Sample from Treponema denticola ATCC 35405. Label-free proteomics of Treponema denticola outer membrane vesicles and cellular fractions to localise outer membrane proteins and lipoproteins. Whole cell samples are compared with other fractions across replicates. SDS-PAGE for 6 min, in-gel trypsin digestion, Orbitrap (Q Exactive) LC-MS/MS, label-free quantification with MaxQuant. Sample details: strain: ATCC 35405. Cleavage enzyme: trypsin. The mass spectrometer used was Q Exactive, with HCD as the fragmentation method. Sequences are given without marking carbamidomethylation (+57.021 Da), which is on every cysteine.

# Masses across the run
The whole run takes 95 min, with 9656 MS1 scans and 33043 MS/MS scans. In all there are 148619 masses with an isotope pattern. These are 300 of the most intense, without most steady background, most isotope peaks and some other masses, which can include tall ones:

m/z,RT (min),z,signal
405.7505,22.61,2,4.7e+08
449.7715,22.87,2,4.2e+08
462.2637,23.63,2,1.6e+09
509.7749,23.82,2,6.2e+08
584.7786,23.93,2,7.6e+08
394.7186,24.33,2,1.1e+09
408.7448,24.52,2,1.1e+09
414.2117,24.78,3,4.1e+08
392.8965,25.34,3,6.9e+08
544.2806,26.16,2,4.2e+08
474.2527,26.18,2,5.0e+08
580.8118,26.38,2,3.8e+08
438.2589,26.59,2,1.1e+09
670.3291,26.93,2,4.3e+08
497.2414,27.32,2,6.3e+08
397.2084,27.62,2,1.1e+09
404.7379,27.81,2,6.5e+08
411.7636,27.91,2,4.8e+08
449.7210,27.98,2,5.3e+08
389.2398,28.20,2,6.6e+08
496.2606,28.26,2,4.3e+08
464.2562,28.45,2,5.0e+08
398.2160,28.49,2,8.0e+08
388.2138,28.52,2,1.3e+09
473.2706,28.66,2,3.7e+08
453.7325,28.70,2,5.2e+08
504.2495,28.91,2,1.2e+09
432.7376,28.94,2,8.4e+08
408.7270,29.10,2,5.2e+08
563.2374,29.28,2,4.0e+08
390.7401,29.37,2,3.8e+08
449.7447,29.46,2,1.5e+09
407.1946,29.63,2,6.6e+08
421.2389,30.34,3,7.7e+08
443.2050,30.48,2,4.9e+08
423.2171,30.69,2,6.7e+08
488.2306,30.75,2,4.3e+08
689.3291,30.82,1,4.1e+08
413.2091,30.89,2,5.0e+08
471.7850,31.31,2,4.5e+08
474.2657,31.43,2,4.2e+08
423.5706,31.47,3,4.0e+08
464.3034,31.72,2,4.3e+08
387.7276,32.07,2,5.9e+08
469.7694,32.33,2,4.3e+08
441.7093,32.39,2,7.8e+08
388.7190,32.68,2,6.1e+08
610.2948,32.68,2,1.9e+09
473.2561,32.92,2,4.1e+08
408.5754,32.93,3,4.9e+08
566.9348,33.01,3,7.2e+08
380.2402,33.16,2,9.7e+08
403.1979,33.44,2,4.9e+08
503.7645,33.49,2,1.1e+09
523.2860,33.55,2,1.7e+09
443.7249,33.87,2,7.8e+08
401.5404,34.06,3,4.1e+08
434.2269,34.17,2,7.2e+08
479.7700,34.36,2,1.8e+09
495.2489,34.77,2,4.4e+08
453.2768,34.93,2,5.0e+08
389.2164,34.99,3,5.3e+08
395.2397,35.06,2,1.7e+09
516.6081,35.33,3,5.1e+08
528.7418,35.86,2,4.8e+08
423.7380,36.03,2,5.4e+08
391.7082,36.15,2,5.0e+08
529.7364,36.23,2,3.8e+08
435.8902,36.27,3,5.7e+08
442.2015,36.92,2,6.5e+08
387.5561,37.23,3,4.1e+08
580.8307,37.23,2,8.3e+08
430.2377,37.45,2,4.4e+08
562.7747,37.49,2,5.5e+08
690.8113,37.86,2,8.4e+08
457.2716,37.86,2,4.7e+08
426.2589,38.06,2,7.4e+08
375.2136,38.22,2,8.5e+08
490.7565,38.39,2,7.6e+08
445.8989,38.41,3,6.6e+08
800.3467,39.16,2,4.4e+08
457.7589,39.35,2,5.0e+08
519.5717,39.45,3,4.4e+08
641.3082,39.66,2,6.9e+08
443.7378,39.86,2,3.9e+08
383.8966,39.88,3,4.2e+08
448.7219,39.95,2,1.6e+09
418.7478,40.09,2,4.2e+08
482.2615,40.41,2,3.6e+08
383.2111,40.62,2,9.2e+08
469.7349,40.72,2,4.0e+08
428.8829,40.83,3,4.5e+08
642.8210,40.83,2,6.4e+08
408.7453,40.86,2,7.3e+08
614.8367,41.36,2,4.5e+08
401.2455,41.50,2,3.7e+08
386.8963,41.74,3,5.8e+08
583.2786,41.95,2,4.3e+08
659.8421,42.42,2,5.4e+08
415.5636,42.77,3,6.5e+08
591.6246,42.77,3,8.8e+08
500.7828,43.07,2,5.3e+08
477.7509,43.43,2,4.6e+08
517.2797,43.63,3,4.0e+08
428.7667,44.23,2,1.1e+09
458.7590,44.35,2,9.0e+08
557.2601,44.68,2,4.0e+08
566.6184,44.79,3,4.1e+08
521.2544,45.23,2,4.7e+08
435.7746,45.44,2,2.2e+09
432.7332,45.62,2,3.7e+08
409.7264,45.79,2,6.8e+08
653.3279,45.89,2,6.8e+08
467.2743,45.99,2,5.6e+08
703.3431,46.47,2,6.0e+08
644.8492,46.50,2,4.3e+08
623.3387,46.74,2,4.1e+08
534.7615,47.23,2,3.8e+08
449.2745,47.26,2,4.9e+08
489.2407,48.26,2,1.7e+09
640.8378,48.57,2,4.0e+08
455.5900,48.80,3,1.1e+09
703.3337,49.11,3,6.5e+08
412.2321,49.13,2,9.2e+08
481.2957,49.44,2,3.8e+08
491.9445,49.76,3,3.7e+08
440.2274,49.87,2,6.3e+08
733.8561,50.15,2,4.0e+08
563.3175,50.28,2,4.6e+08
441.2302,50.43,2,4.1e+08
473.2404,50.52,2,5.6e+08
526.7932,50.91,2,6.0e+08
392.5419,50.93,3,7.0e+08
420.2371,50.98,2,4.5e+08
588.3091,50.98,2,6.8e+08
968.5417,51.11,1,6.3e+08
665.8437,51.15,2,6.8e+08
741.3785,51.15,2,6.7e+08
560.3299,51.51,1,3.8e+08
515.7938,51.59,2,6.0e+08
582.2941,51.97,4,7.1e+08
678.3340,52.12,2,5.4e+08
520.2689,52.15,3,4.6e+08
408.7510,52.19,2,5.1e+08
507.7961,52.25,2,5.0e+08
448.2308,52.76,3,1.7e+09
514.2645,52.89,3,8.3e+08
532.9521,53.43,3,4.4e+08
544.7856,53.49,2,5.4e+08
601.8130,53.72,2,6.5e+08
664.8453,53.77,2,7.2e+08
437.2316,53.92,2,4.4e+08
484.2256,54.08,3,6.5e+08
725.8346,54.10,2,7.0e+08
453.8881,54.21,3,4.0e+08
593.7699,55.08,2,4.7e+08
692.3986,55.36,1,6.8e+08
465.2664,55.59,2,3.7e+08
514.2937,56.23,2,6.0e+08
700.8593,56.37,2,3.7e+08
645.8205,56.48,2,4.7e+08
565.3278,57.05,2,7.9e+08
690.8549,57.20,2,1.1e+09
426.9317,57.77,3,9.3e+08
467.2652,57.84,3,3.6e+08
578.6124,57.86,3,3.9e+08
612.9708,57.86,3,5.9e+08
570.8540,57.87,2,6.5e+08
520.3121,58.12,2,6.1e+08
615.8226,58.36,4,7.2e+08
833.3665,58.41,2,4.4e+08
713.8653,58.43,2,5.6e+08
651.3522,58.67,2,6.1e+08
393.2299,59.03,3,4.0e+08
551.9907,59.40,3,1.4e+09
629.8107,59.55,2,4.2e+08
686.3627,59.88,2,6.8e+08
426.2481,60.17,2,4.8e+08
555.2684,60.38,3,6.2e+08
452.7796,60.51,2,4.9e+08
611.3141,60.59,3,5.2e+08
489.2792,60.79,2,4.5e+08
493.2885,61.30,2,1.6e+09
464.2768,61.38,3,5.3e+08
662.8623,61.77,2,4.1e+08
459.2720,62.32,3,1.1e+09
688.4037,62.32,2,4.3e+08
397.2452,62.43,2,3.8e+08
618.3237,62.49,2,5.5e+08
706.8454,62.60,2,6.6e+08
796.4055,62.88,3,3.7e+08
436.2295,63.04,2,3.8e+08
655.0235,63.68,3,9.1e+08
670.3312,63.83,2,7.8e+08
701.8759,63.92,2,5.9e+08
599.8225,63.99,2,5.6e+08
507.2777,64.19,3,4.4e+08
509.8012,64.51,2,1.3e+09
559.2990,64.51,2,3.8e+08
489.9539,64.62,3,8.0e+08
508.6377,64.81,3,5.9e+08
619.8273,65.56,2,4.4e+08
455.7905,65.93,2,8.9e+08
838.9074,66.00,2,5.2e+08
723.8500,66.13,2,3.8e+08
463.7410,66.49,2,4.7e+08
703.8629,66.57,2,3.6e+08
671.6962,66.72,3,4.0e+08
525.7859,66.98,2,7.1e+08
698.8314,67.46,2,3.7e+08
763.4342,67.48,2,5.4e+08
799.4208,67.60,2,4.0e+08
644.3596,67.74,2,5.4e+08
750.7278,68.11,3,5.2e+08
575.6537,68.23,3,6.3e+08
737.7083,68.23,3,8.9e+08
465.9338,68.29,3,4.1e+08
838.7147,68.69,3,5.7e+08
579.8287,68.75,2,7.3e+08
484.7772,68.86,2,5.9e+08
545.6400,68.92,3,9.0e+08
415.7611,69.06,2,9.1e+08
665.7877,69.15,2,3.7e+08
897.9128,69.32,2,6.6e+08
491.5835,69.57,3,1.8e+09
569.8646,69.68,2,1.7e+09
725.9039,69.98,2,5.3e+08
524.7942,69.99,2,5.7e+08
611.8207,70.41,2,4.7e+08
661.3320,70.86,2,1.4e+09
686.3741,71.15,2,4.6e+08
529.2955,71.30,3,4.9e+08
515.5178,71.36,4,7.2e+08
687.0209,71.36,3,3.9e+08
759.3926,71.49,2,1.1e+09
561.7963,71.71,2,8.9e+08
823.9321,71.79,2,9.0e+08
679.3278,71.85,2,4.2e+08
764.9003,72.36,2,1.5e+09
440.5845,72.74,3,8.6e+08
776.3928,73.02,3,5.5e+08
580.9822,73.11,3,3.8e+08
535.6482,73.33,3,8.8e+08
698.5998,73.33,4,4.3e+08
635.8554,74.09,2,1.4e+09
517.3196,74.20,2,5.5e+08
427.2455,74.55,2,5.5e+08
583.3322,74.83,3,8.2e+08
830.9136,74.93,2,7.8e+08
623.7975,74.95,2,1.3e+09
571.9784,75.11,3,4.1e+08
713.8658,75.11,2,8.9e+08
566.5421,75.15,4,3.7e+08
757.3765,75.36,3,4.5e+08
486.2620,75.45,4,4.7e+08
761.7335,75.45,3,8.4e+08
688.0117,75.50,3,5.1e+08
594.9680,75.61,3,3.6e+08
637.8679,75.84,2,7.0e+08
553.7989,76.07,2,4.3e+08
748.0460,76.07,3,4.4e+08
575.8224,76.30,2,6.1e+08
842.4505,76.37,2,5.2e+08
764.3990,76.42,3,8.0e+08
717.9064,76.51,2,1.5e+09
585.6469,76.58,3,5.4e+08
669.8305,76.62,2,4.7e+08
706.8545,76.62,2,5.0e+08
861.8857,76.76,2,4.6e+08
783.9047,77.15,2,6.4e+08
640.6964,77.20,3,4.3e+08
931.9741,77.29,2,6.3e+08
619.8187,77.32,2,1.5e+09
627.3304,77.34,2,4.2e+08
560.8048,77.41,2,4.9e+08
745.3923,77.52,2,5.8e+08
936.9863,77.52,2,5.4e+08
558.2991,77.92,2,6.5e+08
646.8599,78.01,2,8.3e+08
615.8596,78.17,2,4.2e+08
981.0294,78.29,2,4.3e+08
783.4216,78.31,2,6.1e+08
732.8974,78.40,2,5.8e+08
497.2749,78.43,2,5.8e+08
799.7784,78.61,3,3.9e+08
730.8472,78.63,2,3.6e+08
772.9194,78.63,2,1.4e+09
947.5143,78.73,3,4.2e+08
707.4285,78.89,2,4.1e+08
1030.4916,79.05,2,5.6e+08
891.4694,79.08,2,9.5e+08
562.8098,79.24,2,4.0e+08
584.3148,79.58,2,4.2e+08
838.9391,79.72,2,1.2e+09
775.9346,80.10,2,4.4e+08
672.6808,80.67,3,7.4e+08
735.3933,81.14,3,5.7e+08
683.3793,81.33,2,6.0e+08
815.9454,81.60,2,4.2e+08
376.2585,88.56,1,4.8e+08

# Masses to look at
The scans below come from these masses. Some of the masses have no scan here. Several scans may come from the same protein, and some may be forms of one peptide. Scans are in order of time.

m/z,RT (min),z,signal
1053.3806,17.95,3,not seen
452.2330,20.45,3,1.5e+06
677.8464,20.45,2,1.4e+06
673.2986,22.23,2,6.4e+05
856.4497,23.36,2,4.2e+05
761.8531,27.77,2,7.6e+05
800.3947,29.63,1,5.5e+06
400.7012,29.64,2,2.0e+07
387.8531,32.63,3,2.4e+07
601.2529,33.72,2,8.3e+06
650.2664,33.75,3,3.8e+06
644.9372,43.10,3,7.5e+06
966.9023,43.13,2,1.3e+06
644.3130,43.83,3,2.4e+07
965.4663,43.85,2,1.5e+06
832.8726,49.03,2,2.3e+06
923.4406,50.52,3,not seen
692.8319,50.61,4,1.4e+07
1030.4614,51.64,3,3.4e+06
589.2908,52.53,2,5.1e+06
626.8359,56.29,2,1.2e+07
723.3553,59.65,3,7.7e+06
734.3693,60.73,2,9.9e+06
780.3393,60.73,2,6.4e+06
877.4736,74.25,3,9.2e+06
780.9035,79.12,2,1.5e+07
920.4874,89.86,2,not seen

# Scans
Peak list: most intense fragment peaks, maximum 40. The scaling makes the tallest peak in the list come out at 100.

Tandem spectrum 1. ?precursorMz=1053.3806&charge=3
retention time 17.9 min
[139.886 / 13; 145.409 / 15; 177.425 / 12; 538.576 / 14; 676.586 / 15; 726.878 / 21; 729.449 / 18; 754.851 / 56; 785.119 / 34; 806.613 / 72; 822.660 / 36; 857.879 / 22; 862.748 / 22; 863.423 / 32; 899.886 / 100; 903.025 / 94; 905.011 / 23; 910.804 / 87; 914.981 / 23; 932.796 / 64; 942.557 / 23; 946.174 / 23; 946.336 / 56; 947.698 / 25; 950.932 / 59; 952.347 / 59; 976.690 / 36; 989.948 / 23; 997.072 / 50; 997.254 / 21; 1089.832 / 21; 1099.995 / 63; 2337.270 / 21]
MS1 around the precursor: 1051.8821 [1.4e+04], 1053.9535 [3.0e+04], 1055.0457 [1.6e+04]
Plausible peptides: unknown

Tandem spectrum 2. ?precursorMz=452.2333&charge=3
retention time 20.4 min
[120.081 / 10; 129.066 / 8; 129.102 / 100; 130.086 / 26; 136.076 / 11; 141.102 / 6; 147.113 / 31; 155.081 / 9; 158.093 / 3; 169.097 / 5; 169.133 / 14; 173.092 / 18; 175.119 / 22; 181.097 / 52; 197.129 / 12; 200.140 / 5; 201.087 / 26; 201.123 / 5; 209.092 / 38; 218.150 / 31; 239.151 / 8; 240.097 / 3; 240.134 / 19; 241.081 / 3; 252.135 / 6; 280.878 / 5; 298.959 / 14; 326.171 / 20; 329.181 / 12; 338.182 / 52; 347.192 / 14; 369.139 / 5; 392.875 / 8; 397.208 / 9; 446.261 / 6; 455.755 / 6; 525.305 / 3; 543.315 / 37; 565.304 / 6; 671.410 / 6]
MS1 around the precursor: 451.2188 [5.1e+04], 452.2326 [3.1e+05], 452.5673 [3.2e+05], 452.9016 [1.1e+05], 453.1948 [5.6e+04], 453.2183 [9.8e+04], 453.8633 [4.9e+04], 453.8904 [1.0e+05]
Plausible peptides: {"EPAEEQKPVEAK": 0.99}
Labelled peaks: {"129.102": "y1-H2O", "130.086": "y1-NH3", "147.113": "y1", "200.140": "y2-H2O", "201.123": "y2-NH3", "209.092": "b2-H2O", "218.150": "y2", "326.171": "internal PVE", "329.181": "y3-H2O", "347.192": "y3", "397.208": "internal PVEA", "446.261": "y4", "455.755": "y8-H2O²⁺", "525.305": "y5-H2O", "543.315": "y5", "671.410": "y6"}

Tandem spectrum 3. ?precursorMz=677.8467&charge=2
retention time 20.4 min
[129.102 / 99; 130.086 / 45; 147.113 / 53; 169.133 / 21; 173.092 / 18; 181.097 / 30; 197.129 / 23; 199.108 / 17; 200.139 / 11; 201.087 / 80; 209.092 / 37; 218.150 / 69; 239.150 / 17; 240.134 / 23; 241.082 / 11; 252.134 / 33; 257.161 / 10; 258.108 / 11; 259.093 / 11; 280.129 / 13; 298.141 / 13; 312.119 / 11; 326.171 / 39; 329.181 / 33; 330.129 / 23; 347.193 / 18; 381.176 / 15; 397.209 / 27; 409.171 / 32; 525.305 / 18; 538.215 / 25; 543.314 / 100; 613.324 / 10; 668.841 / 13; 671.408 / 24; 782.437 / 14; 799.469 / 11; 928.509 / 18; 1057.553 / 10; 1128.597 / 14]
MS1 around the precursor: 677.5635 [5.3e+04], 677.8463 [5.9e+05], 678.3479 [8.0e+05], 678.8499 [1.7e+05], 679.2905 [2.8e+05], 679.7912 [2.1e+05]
Same neutral mass as scan 2, in a different charge state and at about the same time. Recurring here: that scan's y1, y2, y3, y5 and y6.
Plausible peptides: {"EPAEEQKPVEAK": 0.99}
Labelled peaks: {"129.102": "y1-H2O", "130.086": "y1-NH3", "147.113": "y1", "169.133": "internal PV-CO", "173.092": "internal AE-CO", "197.129": "internal PV", "199.108": "a2", "200.139": "y2-H2O", "201.087": "internal AE", "209.092": "b2-H2O", "218.150": "y2", "241.082": "internal EE-H2O", "257.161": "internal QK", "258.108": "internal EQ", "259.093": "internal EE", "280.129": "b3-H2O", "298.141": "b3", "312.119": "internal AEE-H2O", "326.171": "internal PVE", "329.181": "y3-H2O", "330.129": "internal AEE", "347.193": "y3", "397.209": "internal PVEA", "409.171": "b4-H2O", "525.305": "y5-H2O", "538.215": "b5-H2O", "543.314": "y5", "613.324": "y11²⁺", "668.841": "parent-H2O²⁺", "671.408": "y6", "782.437": "y7-NH3", "799.469": "y7", "928.509": "y8", "1057.553": "y9", "1128.597": "y10"}

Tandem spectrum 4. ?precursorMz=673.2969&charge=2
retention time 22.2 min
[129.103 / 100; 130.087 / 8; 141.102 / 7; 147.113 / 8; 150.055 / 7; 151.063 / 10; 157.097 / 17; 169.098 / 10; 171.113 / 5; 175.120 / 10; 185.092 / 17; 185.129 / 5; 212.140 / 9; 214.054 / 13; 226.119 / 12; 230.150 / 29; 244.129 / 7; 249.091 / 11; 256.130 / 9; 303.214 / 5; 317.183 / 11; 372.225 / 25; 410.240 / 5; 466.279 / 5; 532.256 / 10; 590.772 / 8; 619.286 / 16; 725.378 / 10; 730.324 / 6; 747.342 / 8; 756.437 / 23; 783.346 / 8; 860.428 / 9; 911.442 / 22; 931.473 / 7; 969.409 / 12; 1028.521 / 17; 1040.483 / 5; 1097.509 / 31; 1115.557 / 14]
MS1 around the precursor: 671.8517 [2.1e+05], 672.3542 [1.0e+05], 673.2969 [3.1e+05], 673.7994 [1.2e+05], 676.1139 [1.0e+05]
Plausible peptides: {"TM[Oxidation]GEGECVYRK": 0.99}
Labelled peaks: {"129.103": "y1-H2O", "130.087": "y1-NH3", "147.113": "y1", "185.092": "b2-CH4SO", "249.091": "b2", "303.214": "y2", "466.279": "y3", "725.378": "y5", "911.442": "y7", "1040.483": "y8", "1097.509": "y9"}
Probable co-eluting peptide: TKSPALQSCPQK, charge 2, m/z 672.85; its peaks: b2 230.150, b3 317.183, y3 372.225, y4 532.256, y5 619.286, y6 747.342, y7 860.428, y8 931.473, y9 1028.521, y10 1115.557

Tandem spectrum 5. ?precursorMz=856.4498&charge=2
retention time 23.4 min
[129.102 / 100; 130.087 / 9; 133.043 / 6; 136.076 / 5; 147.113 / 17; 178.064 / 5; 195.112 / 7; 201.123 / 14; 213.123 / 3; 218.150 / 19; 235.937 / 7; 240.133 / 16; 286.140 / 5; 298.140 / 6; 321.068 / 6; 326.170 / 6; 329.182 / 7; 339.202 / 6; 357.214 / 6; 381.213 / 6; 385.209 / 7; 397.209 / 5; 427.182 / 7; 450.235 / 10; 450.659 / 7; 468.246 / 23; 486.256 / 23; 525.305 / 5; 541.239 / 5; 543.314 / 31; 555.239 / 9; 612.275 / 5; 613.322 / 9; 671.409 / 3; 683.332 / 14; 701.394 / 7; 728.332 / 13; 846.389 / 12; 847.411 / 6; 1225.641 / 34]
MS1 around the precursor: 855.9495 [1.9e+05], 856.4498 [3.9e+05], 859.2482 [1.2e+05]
Plausible peptides: {"EVKEPAEEQKPVEAK with an M+1 precursor": 0.90}
Labelled peaks: {"129.102": "y1-H2O", "130.087": "y1-NH3", "147.113": "y1", "201.123": "a2", "218.150": "y2", "298.140": "internal EPA", "326.170": "internal PVE", "329.182": "y3-H2O", "339.202": "b3-H2O", "357.214": "b3", "397.209": "internal PVEA", "427.182": "internal EPAE", "468.246": "b4-H2O", "486.256": "b4", "525.305": "y5-H2O", "543.314": "y5", "555.239": "internal PAEEQ", "613.322": "y11²⁺", "671.409": "y6", "683.332": "internal PAEEQK", "1225.641": "y11"}

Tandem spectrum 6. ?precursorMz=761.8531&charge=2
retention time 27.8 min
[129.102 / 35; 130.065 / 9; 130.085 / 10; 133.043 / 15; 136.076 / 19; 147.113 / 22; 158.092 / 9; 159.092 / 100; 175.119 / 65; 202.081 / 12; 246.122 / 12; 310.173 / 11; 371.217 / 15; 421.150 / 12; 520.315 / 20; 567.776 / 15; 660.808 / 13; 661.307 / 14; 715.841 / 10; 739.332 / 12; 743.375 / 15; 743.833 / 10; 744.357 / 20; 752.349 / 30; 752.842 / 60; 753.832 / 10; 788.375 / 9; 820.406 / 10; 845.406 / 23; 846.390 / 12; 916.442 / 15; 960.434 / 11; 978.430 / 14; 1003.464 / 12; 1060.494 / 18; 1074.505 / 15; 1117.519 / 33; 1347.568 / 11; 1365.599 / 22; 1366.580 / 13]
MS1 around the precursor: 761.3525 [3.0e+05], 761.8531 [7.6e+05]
Plausible peptides: {"GGSWGGSAGGCTVGRR with an M+1 precursor": 0.60}
Labelled peaks: {"133.043": "C(cam) immonium", "158.092": "y1-NH3", "159.092": "W immonium", "175.119": "y1", "202.081": "b3", "371.217": "y3-NH3", "567.776": "y12²⁺", "660.808": "y13²⁺", "661.307": "y13²⁺ M+1", "752.349": "parent-H2O²⁺", "752.842": "parent-NH3²⁺", "788.375": "y7-NH3", "845.406": "y8-NH3", "916.442": "y9-NH3", "1003.464": "y10-NH3", "1060.494": "y11-NH3", "1117.519": "y12-NH3", "1347.568": "b15"}

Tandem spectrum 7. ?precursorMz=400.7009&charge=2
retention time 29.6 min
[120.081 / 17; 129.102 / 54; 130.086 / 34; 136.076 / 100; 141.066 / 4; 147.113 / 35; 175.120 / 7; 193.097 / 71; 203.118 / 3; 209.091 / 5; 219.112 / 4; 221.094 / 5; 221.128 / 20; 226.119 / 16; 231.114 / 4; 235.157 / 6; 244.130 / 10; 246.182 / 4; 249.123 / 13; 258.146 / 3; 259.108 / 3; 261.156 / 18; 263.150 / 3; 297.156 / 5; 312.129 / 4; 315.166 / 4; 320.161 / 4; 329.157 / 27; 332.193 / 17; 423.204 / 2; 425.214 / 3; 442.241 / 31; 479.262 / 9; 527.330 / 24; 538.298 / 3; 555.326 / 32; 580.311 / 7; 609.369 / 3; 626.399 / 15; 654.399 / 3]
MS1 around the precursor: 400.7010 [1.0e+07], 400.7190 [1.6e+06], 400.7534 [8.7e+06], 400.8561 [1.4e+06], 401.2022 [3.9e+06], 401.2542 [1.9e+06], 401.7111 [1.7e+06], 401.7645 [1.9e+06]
Plausible peptides: {"GYTFANK": 0.99}
Labelled peaks: {"120.081": "F immonium", "129.102": "y1-H2O", "130.086": "y1-NH3", "136.076": "Y immonium", "147.113": "y1", "193.097": "a2", "219.112": "internal FA", "221.094": "b2", "221.128": "internal TF-CO", "231.114": "internal TF-H2O", "244.130": "y2-NH3", "249.123": "internal TF", "261.156": "y2", "315.166": "y3-NH3", "320.161": "internal TFA", "332.193": "y3", "479.262": "y4", "580.311": "y5"}

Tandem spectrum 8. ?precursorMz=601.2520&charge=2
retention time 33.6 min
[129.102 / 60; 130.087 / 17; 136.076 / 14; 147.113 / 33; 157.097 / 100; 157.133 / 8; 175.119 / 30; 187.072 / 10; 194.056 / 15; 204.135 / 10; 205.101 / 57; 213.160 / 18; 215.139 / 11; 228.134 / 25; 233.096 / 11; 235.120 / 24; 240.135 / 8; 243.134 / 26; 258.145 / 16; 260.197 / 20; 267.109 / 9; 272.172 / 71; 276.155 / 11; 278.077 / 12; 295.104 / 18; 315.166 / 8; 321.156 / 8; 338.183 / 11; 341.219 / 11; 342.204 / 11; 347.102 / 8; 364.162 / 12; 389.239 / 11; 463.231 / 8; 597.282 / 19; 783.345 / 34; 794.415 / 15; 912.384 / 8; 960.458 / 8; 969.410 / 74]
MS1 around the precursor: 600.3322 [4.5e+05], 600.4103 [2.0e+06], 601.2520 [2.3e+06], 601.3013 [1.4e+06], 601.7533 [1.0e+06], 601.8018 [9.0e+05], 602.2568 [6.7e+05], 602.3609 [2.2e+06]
Plausible peptides: {"TMGEGECVYR": 0.99}
Labelled peaks: {"136.076": "Y immonium", "175.119": "y1", "205.101": "a2", "233.096": "b2", "321.156": "y2-NH3", "338.183": "y2", "347.102": "internal GEC", "597.282": "y4", "783.345": "y6", "912.384": "y7", "969.410": "y8"}

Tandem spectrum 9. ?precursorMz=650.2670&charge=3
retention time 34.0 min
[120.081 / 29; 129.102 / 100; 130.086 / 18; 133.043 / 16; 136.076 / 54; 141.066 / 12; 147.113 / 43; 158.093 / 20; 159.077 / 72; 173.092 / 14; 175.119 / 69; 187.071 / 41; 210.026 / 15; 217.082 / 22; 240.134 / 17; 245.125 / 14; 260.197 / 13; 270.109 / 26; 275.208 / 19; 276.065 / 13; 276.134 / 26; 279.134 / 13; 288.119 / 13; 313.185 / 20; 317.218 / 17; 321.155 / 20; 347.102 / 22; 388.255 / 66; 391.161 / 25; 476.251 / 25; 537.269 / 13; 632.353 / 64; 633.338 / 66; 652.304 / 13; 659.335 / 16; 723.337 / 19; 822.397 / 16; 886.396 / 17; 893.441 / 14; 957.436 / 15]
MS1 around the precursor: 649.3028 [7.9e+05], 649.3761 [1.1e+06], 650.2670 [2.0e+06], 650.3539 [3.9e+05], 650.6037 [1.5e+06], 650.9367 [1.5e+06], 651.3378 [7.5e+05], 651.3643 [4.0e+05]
Plausible peptides: {"DATDTAACDAAYADM[Oxidation]DKK": 0.99}
Labelled peaks: {"129.102": "y1-H2O", "130.086": "y1-NH3", "133.043": "C(cam) immonium", "136.076": "Y immonium", "147.113": "y1", "159.077": "a2", "187.071": "b2", "270.109": "b3-H2O", "275.208": "y2", "288.119": "b3", "347.102": "internal ACD", "537.269": "y4", "652.304": "y5", "659.335": "y6-CH4SO", "723.337": "y6", "822.397": "y7-CH4SO", "886.396": "y7", "893.441": "y8-CH4SO", "957.436": "y8"}

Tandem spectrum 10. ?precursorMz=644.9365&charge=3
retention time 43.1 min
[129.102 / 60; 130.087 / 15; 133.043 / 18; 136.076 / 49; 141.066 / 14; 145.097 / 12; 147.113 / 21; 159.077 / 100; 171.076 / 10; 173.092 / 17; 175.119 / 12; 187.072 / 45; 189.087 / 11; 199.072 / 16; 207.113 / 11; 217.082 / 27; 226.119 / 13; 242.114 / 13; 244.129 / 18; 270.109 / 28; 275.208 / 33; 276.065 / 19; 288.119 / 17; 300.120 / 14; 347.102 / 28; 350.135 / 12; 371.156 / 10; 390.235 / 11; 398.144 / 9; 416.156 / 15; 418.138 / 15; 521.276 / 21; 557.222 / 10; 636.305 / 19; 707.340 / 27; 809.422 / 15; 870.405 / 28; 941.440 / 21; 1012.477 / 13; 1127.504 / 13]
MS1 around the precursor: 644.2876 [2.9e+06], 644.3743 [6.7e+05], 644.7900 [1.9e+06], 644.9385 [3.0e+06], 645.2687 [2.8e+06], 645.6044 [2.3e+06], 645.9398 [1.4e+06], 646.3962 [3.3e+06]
Compared with scan 9, this peptide measures about 15.99 Da lighter. Shared peaks include scan 9's b2, b3, y1 and y2. Moved by the same mass: that scan's y4 to 521.276, y5 to 636.305, y6 to 707.340, y7 to 870.405, y8 to 941.440.
Plausible peptides: {"DATDTAACDAAYADMDKK": 0.99}
Labelled peaks: {"129.102": "y1-H2O", "130.087": "y1-NH3", "133.043": "C(cam) immonium", "136.076": "Y immonium", "145.097": "internal AT-CO", "147.113": "y1", "159.077": "a2", "173.092": "internal AT", "187.072": "b2", "189.087": "internal TD-CO", "199.072": "internal TD-H2O", "217.082": "internal TD", "244.129": "internal DK", "270.109": "b3-H2O", "275.208": "y2", "276.065": "internal CD", "288.119": "b3", "347.102": "internal ACD", "350.135": "internal YAD", "390.235": "y3", "418.138": "internal AACD", "521.276": "y4", "557.222": "b6-H2O", "636.305": "y5", "707.340": "y6", "870.405": "y7", "941.440": "y8", "1012.477": "y9", "1127.504": "y10"}

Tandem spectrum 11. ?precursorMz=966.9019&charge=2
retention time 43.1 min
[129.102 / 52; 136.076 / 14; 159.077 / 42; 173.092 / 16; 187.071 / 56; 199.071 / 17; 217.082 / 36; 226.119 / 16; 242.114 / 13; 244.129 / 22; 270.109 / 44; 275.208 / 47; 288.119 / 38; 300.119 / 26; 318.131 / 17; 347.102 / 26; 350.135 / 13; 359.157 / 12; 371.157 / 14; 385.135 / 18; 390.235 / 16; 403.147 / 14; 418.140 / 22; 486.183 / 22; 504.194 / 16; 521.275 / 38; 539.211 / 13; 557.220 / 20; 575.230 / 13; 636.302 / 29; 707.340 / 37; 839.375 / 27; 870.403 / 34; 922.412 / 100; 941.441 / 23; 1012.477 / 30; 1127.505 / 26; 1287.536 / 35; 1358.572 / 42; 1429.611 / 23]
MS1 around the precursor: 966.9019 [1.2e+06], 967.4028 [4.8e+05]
The same neutral mass as scan 10, at another charge and at about the same time. The peaks in common include that scan's y3, y4, y5, y6, y7, y8, y9 and y10.
Plausible peptides: {"DATDTAACDAAYADMDKK": 0.99}
Labelled peaks: {"129.102": "y1-H2O", "136.076": "Y immonium", "159.077": "a2", "173.092": "internal AT", "187.071": "b2", "199.071": "internal TD-H2O", "217.082": "internal TD", "244.129": "internal DK", "270.109": "b3-H2O", "275.208": "y2", "288.119": "b3", "300.119": "internal TDT-H2O", "318.131": "internal TDT", "347.102": "internal ACD", "350.135": "internal YAD", "359.157": "internal DTAA", "385.135": "b4-H2O", "390.235": "y3", "403.147": "b4", "418.140": "internal AACD", "486.183": "b5-H2O", "504.194": "b5", "521.275": "y4", "557.220": "b6-H2O", "575.230": "b6", "636.302": "y5", "707.340": "y6", "870.403": "y7", "941.441": "y8", "1012.477": "y9", "1127.505": "y10", "1287.536": "y11", "1358.572": "y12", "1429.611": "y13"}

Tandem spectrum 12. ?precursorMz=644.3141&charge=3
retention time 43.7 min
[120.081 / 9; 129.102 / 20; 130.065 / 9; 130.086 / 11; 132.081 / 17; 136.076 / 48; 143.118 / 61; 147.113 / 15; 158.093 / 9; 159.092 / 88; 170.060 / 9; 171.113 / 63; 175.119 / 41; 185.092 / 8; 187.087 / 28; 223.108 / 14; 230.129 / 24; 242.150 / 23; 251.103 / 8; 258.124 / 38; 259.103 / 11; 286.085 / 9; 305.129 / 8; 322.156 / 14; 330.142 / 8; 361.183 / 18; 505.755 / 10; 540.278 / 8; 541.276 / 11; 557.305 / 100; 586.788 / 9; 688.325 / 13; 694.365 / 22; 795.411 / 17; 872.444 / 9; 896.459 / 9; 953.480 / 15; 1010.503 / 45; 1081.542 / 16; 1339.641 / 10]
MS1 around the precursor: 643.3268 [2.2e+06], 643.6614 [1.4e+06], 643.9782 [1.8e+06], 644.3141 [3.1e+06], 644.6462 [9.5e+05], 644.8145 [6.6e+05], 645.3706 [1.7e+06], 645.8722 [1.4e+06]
Plausible peptides: {"AVAWYSGNAGGTTHPVGER with an M+1 precursor": 0.99}
Labelled peaks: {"136.076": "Y immonium", "143.118": "a2", "158.093": "y1-NH3", "159.092": "W immonium", "171.113": "b2", "175.119": "y1", "223.108": "internal YS-CO", "230.129": "internal AW-CO", "242.150": "b3", "251.103": "internal YS", "258.124": "internal AW", "259.103": "internal SGN", "330.142": "internal SGNA", "361.183": "y3", "505.755": "y10²⁺", "540.278": "y5-NH3", "541.276": "y11²⁺", "557.305": "y5", "694.365": "y6", "795.411": "y7", "896.459": "y8", "953.480": "y9", "1010.503": "y10", "1081.542": "y11", "1339.641": "y14"}

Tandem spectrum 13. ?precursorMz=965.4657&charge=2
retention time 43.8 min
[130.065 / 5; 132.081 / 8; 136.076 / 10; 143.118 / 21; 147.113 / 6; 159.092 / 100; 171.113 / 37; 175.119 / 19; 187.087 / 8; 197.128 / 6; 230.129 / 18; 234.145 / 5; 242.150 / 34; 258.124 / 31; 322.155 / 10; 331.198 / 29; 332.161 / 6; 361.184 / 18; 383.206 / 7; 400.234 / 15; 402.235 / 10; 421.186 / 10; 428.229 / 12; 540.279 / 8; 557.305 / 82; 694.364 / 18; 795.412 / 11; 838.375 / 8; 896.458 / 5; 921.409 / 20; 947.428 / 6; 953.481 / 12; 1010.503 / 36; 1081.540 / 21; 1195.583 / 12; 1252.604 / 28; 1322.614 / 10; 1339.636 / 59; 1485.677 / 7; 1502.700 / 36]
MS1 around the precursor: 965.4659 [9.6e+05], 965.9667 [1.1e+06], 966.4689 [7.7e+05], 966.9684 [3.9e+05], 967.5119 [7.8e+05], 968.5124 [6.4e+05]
Plausible peptides: {"AVAWYSGNAGGTTHPVGER": 0.99}
Labelled peaks: {"136.076": "Y immonium", "143.118": "a2", "159.092": "W immonium", "171.113": "b2", "175.119": "y1", "197.128": "internal PV", "230.129": "internal AW-CO", "242.150": "b3", "258.124": "internal AW", "361.184": "y3", "400.234": "a4", "421.186": "internal AWY", "428.229": "b4", "540.279": "y5-NH3", "557.305": "y5", "694.364": "y6", "795.412": "y7", "896.458": "y8", "953.481": "y9", "1010.503": "y10", "1081.540": "y11", "1195.583": "y12", "1252.604": "y13", "1322.614": "y14-NH3", "1339.636": "y14", "1485.677": "y15-NH3", "1502.700": "y15"}

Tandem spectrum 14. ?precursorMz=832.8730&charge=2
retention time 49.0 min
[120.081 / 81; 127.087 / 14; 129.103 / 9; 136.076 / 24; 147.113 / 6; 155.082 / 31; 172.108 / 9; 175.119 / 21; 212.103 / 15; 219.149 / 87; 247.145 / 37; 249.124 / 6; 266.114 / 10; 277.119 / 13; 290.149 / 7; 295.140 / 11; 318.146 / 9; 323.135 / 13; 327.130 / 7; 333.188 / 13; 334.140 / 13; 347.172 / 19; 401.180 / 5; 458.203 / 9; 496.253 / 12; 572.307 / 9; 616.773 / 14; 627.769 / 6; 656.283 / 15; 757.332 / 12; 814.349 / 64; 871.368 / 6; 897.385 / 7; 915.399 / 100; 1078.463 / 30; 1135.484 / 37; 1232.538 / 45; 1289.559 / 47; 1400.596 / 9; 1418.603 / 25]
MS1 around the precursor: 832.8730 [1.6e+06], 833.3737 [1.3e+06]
Plausible peptides: {"VFEGPGYTGTCYGTR": 0.99}
Labelled peaks: {"120.081": "F immonium", "127.087": "internal GP-CO", "136.076": "Y immonium", "155.082": "internal GP", "175.119": "y1", "212.103": "internal GPG", "219.149": "a2", "247.145": "b2", "249.124": "internal FE-CO", "277.119": "internal FE", "318.146": "internal PGY", "333.188": "y3", "334.140": "internal FEG", "458.203": "y8²⁺", "496.253": "y4", "616.773": "y11²⁺", "656.283": "y5", "757.332": "y6", "814.349": "y7", "897.385": "y8-H2O", "915.399": "y8", "1078.463": "y9", "1135.484": "y10", "1232.538": "y11", "1289.559": "y12", "1400.596": "y13-H2O", "1418.603": "y13"}

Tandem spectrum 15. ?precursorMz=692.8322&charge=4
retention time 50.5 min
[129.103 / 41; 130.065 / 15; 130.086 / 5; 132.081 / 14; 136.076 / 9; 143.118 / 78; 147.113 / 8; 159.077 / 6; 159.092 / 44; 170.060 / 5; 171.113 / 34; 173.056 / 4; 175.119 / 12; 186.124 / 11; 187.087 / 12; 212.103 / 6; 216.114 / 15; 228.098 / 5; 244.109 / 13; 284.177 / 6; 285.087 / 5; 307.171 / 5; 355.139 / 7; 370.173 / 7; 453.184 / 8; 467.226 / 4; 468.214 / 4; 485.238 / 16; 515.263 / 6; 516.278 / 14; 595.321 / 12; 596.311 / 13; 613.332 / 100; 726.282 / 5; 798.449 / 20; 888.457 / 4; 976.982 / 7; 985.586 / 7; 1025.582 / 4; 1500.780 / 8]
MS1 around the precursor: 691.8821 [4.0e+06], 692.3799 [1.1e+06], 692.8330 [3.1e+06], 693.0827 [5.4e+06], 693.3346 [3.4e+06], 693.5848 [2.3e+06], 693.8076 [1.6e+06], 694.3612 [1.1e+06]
Plausible peptides: {"GLEGWDGTGGGGSHPNYTNIGKPPTGNK": 0.90}
Labelled peaks: {"129.103": "y1-H2O", "130.086": "y1-NH3", "136.076": "Y immonium", "143.118": "a2", "147.113": "y1", "159.077": "internal GT", "159.092": "W immonium", "171.113": "b2", "173.056": "internal DG", "186.124": "internal GK", "212.103": "internal PN", "216.114": "internal GW-CO", "244.109": "internal GW", "307.171": "y6²⁺", "370.173": "internal PTGN", "467.226": "internal PPTGN", "516.278": "y5", "595.321": "y6-H2O", "596.311": "y6-NH3", "613.332": "y6", "798.449": "y8", "976.982": "y20²⁺", "1025.582": "y10", "1500.780": "y14"}

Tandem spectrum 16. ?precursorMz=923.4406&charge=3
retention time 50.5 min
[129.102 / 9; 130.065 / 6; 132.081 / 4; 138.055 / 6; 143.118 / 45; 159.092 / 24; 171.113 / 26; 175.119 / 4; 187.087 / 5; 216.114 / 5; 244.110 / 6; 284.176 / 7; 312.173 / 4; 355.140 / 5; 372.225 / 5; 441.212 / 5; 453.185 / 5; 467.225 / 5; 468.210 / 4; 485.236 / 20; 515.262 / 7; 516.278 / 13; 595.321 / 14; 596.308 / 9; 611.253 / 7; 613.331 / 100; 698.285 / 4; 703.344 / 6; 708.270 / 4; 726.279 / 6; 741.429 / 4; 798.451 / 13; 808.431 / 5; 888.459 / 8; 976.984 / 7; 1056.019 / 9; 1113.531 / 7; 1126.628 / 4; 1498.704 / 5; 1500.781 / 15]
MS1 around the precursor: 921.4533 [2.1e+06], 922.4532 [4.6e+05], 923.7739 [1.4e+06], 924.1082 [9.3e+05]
The same neutral mass as scan 15, in a different charge state and at about the same time. Shared peaks include that scan's b2, y5, y6, y8, y14 and y20²⁺.
Plausible peptides: {"GLEGWDGTGGGGSHPNYTNIGKPPTGNK": 0.90}
Labelled peaks: {"129.102": "y1-H2O", "143.118": "a2", "159.092": "W immonium", "171.113": "b2", "216.114": "internal GW-CO", "244.110": "internal GW", "467.225": "internal PPTGN", "516.278": "y5", "595.321": "y6-H2O", "596.308": "y6-NH3", "613.331": "y6", "703.344": "internal PNYTNI", "741.429": "y7", "798.451": "y8", "976.984": "y20²⁺", "1056.019": "y22²⁺", "1113.531": "y23²⁺", "1126.628": "y11", "1500.781": "y14"}

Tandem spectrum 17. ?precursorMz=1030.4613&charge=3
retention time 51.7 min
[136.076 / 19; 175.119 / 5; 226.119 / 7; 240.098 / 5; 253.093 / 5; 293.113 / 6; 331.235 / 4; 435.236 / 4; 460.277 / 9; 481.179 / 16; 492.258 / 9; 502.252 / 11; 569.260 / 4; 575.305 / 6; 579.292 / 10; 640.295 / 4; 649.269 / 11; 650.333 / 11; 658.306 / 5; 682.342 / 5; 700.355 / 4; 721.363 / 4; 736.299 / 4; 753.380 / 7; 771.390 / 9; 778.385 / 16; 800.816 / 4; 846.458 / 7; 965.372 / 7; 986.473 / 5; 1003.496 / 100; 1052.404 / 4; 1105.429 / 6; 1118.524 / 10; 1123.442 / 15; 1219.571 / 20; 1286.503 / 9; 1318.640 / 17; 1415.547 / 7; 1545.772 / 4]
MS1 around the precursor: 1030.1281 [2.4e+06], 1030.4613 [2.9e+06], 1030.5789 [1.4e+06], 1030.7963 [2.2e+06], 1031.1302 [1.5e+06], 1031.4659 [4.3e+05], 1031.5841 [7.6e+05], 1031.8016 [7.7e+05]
Plausible peptides: {"HDNNPASNDSAYEQGGIVTDPQGAASGPYR with an M+1 precursor": 0.99}
Labelled peaks: {"136.076": "Y immonium", "175.119": "y1", "226.119": "internal PQ", "253.093": "b2", "293.113": "internal YE", "435.236": "y3", "481.179": "b4", "492.258": "y4", "502.252": "y10²⁺", "579.292": "y5", "649.269": "b6", "721.363": "y7", "736.299": "b7", "778.385": "y8", "800.816": "b15²⁺", "965.372": "b9", "986.473": "y10-NH3", "1003.496": "y10", "1052.404": "b10", "1105.429": "b11-H2O", "1118.524": "y11", "1123.442": "b11", "1219.571": "y12", "1286.503": "b12", "1318.640": "y13", "1415.547": "b13", "1545.772": "y16"}

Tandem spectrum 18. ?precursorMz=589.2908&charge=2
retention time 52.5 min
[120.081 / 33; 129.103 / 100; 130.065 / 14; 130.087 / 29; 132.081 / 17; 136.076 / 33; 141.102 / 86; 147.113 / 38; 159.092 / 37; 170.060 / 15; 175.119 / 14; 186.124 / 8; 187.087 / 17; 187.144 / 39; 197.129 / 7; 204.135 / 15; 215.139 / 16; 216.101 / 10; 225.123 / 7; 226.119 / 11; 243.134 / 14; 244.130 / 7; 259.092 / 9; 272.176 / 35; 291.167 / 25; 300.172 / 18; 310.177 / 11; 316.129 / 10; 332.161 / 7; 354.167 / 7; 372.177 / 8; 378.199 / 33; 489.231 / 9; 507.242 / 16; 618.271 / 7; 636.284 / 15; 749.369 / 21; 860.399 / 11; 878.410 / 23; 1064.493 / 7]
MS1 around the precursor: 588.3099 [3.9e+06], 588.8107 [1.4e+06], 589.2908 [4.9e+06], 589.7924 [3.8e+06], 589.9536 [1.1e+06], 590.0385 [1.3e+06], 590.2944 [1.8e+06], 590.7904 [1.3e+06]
Plausible peptides: {"IWELEESSGK": 0.99}
Labelled peaks: {"129.103": "y1-H2O", "130.087": "y1-NH3", "147.113": "y1", "159.092": "W immonium", "186.124": "y2-H2O", "204.135": "y2", "215.139": "internal EL-CO", "225.123": "internal EL-H2O", "243.134": "internal EL", "259.092": "internal EE", "272.176": "a2", "291.167": "y3", "300.172": "b2", "316.129": "internal WE", "354.167": "internal ELE-H2O", "372.177": "internal ELE", "378.199": "y4", "489.231": "y5-H2O", "507.242": "y5", "618.271": "y6-H2O", "636.284": "y6", "749.369": "y7", "860.399": "y8-H2O", "878.410": "y8", "1064.493": "y9"}

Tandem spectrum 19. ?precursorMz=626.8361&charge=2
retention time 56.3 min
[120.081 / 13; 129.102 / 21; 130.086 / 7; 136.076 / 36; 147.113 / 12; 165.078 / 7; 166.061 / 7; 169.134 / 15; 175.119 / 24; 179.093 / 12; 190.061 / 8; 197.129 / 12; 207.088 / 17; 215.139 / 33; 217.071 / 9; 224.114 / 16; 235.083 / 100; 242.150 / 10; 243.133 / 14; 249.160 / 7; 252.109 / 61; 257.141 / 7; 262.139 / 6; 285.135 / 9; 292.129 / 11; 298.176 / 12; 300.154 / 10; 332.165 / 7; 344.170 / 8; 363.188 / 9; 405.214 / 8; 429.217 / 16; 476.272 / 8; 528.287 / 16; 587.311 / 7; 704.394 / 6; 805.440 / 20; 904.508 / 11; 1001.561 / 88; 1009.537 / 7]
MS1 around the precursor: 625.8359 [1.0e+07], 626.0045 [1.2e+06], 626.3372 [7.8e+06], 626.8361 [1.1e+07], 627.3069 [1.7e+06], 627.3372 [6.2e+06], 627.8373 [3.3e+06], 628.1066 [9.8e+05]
Plausible peptides: {"NHPVTMVIWR": 0.99}
Labelled peaks: {"169.134": "internal PV-CO", "175.119": "y1", "197.129": "internal PV", "224.114": "a2", "235.083": "b2-NH3", "252.109": "b2", "298.176": "internal PVT", "332.165": "internal VTM", "344.170": "y2-NH3", "429.217": "internal PVTM", "528.287": "internal PVTMV", "704.394": "y5", "805.440": "y6", "904.508": "y7", "1001.561": "y8"}

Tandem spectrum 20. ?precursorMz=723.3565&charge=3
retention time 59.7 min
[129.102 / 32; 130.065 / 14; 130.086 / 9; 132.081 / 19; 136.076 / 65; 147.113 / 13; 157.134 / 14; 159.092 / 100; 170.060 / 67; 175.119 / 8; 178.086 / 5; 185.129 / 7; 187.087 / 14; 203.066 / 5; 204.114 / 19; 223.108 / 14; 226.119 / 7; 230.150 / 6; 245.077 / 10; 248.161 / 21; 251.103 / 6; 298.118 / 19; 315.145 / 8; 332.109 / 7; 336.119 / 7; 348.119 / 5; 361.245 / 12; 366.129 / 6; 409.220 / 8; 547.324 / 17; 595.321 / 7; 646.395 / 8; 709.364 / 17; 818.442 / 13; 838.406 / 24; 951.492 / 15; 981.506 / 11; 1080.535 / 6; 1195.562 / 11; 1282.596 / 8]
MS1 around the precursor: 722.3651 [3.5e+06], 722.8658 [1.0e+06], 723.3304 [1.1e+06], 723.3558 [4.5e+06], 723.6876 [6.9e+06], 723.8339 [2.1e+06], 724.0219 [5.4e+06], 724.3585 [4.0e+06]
Plausible peptides: {"WQGSDKTNAAQYGDVWLTK": 0.90}
Labelled peaks: {"129.102": "y1-H2O", "130.086": "y1-NH3", "136.076": "Y immonium", "147.113": "y1", "159.092": "W immonium", "203.066": "internal SD", "230.150": "y2-H2O", "248.161": "y2", "298.118": "b2-NH3", "315.145": "b2", "336.119": "internal YGD", "361.245": "y3", "547.324": "y4", "646.395": "y5", "818.442": "y7", "981.506": "y8"}
Probable co-eluting peptide: YSDELENSVFSR, charge 2, m/z 723.33; its peaks: y1 175.119, b2 251.103, b3 366.129, y3 409.220, y5 595.321, y6 709.364, y7 838.406, y8 951.492, y9 1080.535, y10 1195.562, y11 1282.596

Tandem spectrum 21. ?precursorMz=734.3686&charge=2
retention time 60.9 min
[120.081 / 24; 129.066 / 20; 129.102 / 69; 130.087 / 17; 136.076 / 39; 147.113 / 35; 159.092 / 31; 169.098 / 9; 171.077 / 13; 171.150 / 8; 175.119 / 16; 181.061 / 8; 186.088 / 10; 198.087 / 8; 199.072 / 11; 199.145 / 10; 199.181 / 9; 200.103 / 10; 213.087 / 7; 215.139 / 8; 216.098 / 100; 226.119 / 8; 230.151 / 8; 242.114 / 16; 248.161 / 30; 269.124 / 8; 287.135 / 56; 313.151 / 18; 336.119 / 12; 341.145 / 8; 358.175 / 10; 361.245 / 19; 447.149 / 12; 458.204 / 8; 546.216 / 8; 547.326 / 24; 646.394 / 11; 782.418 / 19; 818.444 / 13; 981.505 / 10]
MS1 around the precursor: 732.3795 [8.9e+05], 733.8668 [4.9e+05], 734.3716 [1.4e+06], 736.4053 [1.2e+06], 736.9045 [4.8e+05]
Plausible peptides: {"TNAAQYGDVWLTK with an M+1 precursor": 0.99}
Labelled peaks: {"129.102": "y1-H2O", "130.087": "y1-NH3", "136.076": "Y immonium", "147.113": "y1", "159.092": "W immonium", "186.088": "internal NA", "198.087": "b2-H2O", "199.072": "b2-NH3", "200.103": "internal AQ", "215.139": "internal LT", "216.098": "b2", "230.151": "y2-H2O", "248.161": "y2", "269.124": "b3-H2O", "287.135": "b3", "336.119": "internal YGD", "341.145": "b4-NH3", "358.175": "b4", "361.245": "y3", "458.204": "internal GDVW", "547.326": "y4", "646.394": "y5", "818.444": "y7", "981.505": "y8"}

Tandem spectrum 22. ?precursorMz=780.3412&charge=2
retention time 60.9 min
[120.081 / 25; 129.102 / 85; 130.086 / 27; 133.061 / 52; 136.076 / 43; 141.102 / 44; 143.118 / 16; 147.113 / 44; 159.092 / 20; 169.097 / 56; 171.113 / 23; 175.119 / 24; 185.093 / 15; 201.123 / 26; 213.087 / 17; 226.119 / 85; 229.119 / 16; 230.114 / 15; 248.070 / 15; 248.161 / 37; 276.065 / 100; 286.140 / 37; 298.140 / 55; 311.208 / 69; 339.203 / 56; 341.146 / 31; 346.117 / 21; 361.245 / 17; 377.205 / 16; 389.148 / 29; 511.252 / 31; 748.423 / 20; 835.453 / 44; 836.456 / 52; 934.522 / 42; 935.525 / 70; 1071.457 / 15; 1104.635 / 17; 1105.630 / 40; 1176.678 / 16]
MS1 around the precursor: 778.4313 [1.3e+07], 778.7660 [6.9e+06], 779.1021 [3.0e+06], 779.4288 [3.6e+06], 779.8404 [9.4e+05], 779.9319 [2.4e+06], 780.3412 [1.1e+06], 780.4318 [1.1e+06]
Plausible peptides: {"DCIVWCNAYTEK with an M+1 precursor": 0.75}
Labelled peaks: {"129.102": "y1-H2O", "130.086": "y1-NH3", "136.076": "Y immonium", "147.113": "y1", "159.092": "W immonium", "248.070": "a2", "276.065": "b2", "346.117": "internal CNA", "377.205": "y3", "389.148": "b3", "1071.457": "y8"}

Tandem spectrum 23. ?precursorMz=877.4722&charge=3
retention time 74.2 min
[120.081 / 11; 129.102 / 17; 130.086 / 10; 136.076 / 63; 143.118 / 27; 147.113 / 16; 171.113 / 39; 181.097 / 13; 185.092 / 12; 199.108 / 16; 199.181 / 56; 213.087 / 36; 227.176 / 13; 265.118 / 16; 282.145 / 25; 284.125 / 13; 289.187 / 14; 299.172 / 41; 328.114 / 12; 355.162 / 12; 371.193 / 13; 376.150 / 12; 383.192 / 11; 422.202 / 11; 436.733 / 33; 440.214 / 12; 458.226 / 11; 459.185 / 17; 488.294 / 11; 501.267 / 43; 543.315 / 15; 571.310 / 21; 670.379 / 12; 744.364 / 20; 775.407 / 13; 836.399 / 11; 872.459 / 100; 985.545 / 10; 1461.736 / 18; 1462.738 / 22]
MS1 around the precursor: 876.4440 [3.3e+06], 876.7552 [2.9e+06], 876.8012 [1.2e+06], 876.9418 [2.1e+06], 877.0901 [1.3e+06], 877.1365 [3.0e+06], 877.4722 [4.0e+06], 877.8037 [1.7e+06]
Plausible peptides: {"IIPTTTGIVGVDPDYTLPGTEANRK with an M+2 precursor": 0.90}
Labelled peaks: {"129.102": "y1-H2O", "130.086": "y1-NH3", "136.076": "Y immonium", "147.113": "y1", "199.181": "a2", "227.176": "b2", "328.114": "internal DPD", "371.193": "internal VGVD", "376.150": "internal PDY", "436.733": "y8²⁺", "458.226": "internal PTTTG", "488.294": "y4", "571.310": "internal PTTTGI", "775.407": "y7", "872.459": "y8", "985.545": "y9", "1461.736": "y13", "1462.738": "y13 M+1"}

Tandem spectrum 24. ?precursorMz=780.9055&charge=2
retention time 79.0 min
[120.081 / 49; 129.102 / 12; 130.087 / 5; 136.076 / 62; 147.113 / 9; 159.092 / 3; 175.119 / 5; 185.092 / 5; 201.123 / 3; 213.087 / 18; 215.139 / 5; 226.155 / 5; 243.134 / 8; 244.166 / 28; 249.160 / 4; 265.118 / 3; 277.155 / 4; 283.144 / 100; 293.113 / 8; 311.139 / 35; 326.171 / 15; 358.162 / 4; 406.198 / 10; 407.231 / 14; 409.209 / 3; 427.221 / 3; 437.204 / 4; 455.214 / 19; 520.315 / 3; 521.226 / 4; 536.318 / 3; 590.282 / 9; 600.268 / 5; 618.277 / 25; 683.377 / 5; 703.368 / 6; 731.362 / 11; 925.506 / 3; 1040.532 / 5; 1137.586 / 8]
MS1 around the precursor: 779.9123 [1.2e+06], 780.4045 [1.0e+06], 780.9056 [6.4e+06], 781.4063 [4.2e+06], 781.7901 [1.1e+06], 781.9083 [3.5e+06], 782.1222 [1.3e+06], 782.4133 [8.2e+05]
Plausible peptides: {"FYLPDLEYIYPK": 0.99}
Labelled peaks: {"120.081": "F immonium", "129.102": "y1-H2O", "130.087": "y1-NH3", "136.076": "Y immonium", "147.113": "y1", "185.092": "internal PD-CO", "213.087": "internal PD", "215.139": "internal LE-CO", "226.155": "y2-H2O", "243.134": "internal LE", "244.166": "y2", "249.160": "internal YL-CO", "265.118": "internal EY-CO", "277.155": "internal YL", "283.144": "a2", "293.113": "internal EY", "311.139": "b2", "326.171": "internal LPD", "358.162": "internal DLE", "406.198": "internal LEY", "407.231": "y3", "455.214": "internal PDLE", "520.315": "y4", "521.226": "internal DLEY", "618.277": "internal PDLEY", "683.377": "y5", "731.362": "internal PDLEYI", "925.506": "y7", "1040.532": "y8", "1137.586": "y9"}

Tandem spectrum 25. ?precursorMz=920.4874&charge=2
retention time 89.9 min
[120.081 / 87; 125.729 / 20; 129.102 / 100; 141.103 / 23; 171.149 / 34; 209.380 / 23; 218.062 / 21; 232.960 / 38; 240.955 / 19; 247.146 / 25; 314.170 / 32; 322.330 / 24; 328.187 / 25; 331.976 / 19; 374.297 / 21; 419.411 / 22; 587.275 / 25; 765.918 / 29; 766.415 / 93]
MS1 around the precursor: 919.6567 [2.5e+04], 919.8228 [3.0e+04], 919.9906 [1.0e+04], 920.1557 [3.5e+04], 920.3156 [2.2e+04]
Plausible peptides: no reliable match

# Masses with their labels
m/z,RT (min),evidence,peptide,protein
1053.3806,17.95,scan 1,not assigned,-
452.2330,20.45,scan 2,EPAEEQKPVEAK,"Lipoprotein, putative (Q73QM5)"
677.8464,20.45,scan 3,EPAEEQKPVEAK,"Lipoprotein, putative (Q73QM5)"
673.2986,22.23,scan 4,TM[Oxidation]GEGECVYRK,Conserved domain protein (Q73Q71)
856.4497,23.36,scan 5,EVKEPAEEQKPVEAK with an M+1 precursor,"Lipoprotein, putative (Q73QM5)"
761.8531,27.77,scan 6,GGSWGGSAGGCTVGRR with an M+1 precursor (uncertain),-
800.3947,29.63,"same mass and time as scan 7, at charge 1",GYTFANK,Conserved domain protein (Q73Q71)
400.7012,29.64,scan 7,GYTFANK,Conserved domain protein (Q73Q71)
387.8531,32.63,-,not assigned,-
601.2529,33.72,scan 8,TMGEGECVYR,Conserved domain protein (Q73Q71)
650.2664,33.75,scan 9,DATDTAACDAAYADM[Oxidation]DKK,Conserved domain protein (Q73Q71)
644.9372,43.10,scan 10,DATDTAACDAAYADMDKK,Conserved domain protein (Q73Q71)
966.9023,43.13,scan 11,DATDTAACDAAYADMDKK,Conserved domain protein (Q73Q71)
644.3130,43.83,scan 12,AVAWYSGNAGGTTHPVGER with an M+1 precursor,Conserved domain protein (Q73Q71)
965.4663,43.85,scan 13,AVAWYSGNAGGTTHPVGER,Conserved domain protein (Q73Q71)
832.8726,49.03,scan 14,VFEGPGYTGTCYGTR,"Lipoprotein, putative (Q73QM5)"
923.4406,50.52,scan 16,GLEGWDGTGGGGSHPNYTNIGKPPTGNK,Conserved domain protein (Q73Q71)
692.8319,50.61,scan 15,GLEGWDGTGGGGSHPNYTNIGKPPTGNK,Conserved domain protein (Q73Q71)
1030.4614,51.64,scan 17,HDNNPASNDSAYEQGGIVTDPQGAASGPYR with an M+1 precursor,Conserved domain protein (Q73Q71)
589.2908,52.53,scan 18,IWELEESSGK,"Lipoprotein, putative (Q73QM5)"
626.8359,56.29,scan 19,NHPVTMVIWR,Conserved domain protein (Q73Q71)
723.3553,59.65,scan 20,WQGSDKTNAAQYGDVWLTK,Conserved domain protein (Q73Q71)
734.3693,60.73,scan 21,TNAAQYGDVWLTK with an M+1 precursor,Conserved domain protein (Q73Q71)
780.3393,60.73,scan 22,DCIVWCNAYTEK with an M+1 precursor (uncertain),"Conserved domain protein (Q73Q71), if the peptide is right"
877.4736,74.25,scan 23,IIPTTTGIVGVDPDYTLPGTEANRK with an M+2 precursor,Conserved domain protein (Q73Q71)
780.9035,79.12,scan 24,FYLPDLEYIYPK,"Lipoprotein, putative (Q73QM5)"
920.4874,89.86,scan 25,not assigned,-

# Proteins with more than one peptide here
- Scans 2, 3, 5, 14, 18 and 24: 5 peptides of Lipoprotein, putative (TDE_0418, Q73QM5). These scans cover residues 24-38, 177-198 and 348-362 of its 403 residues.
- Scans 4, 7, 8, 9, 10, 11, 12, 13, 15, 16, 17, 19, 20, 21 and 23: 11 peptides of Conserved domain protein (TDE_0572, Q73Q71). These scans cover residues 70-94, 131-175, 188-198, 208-225, 241-259, 278-296 and 318-347 of its 386 residues. Scan 22 may belong here too.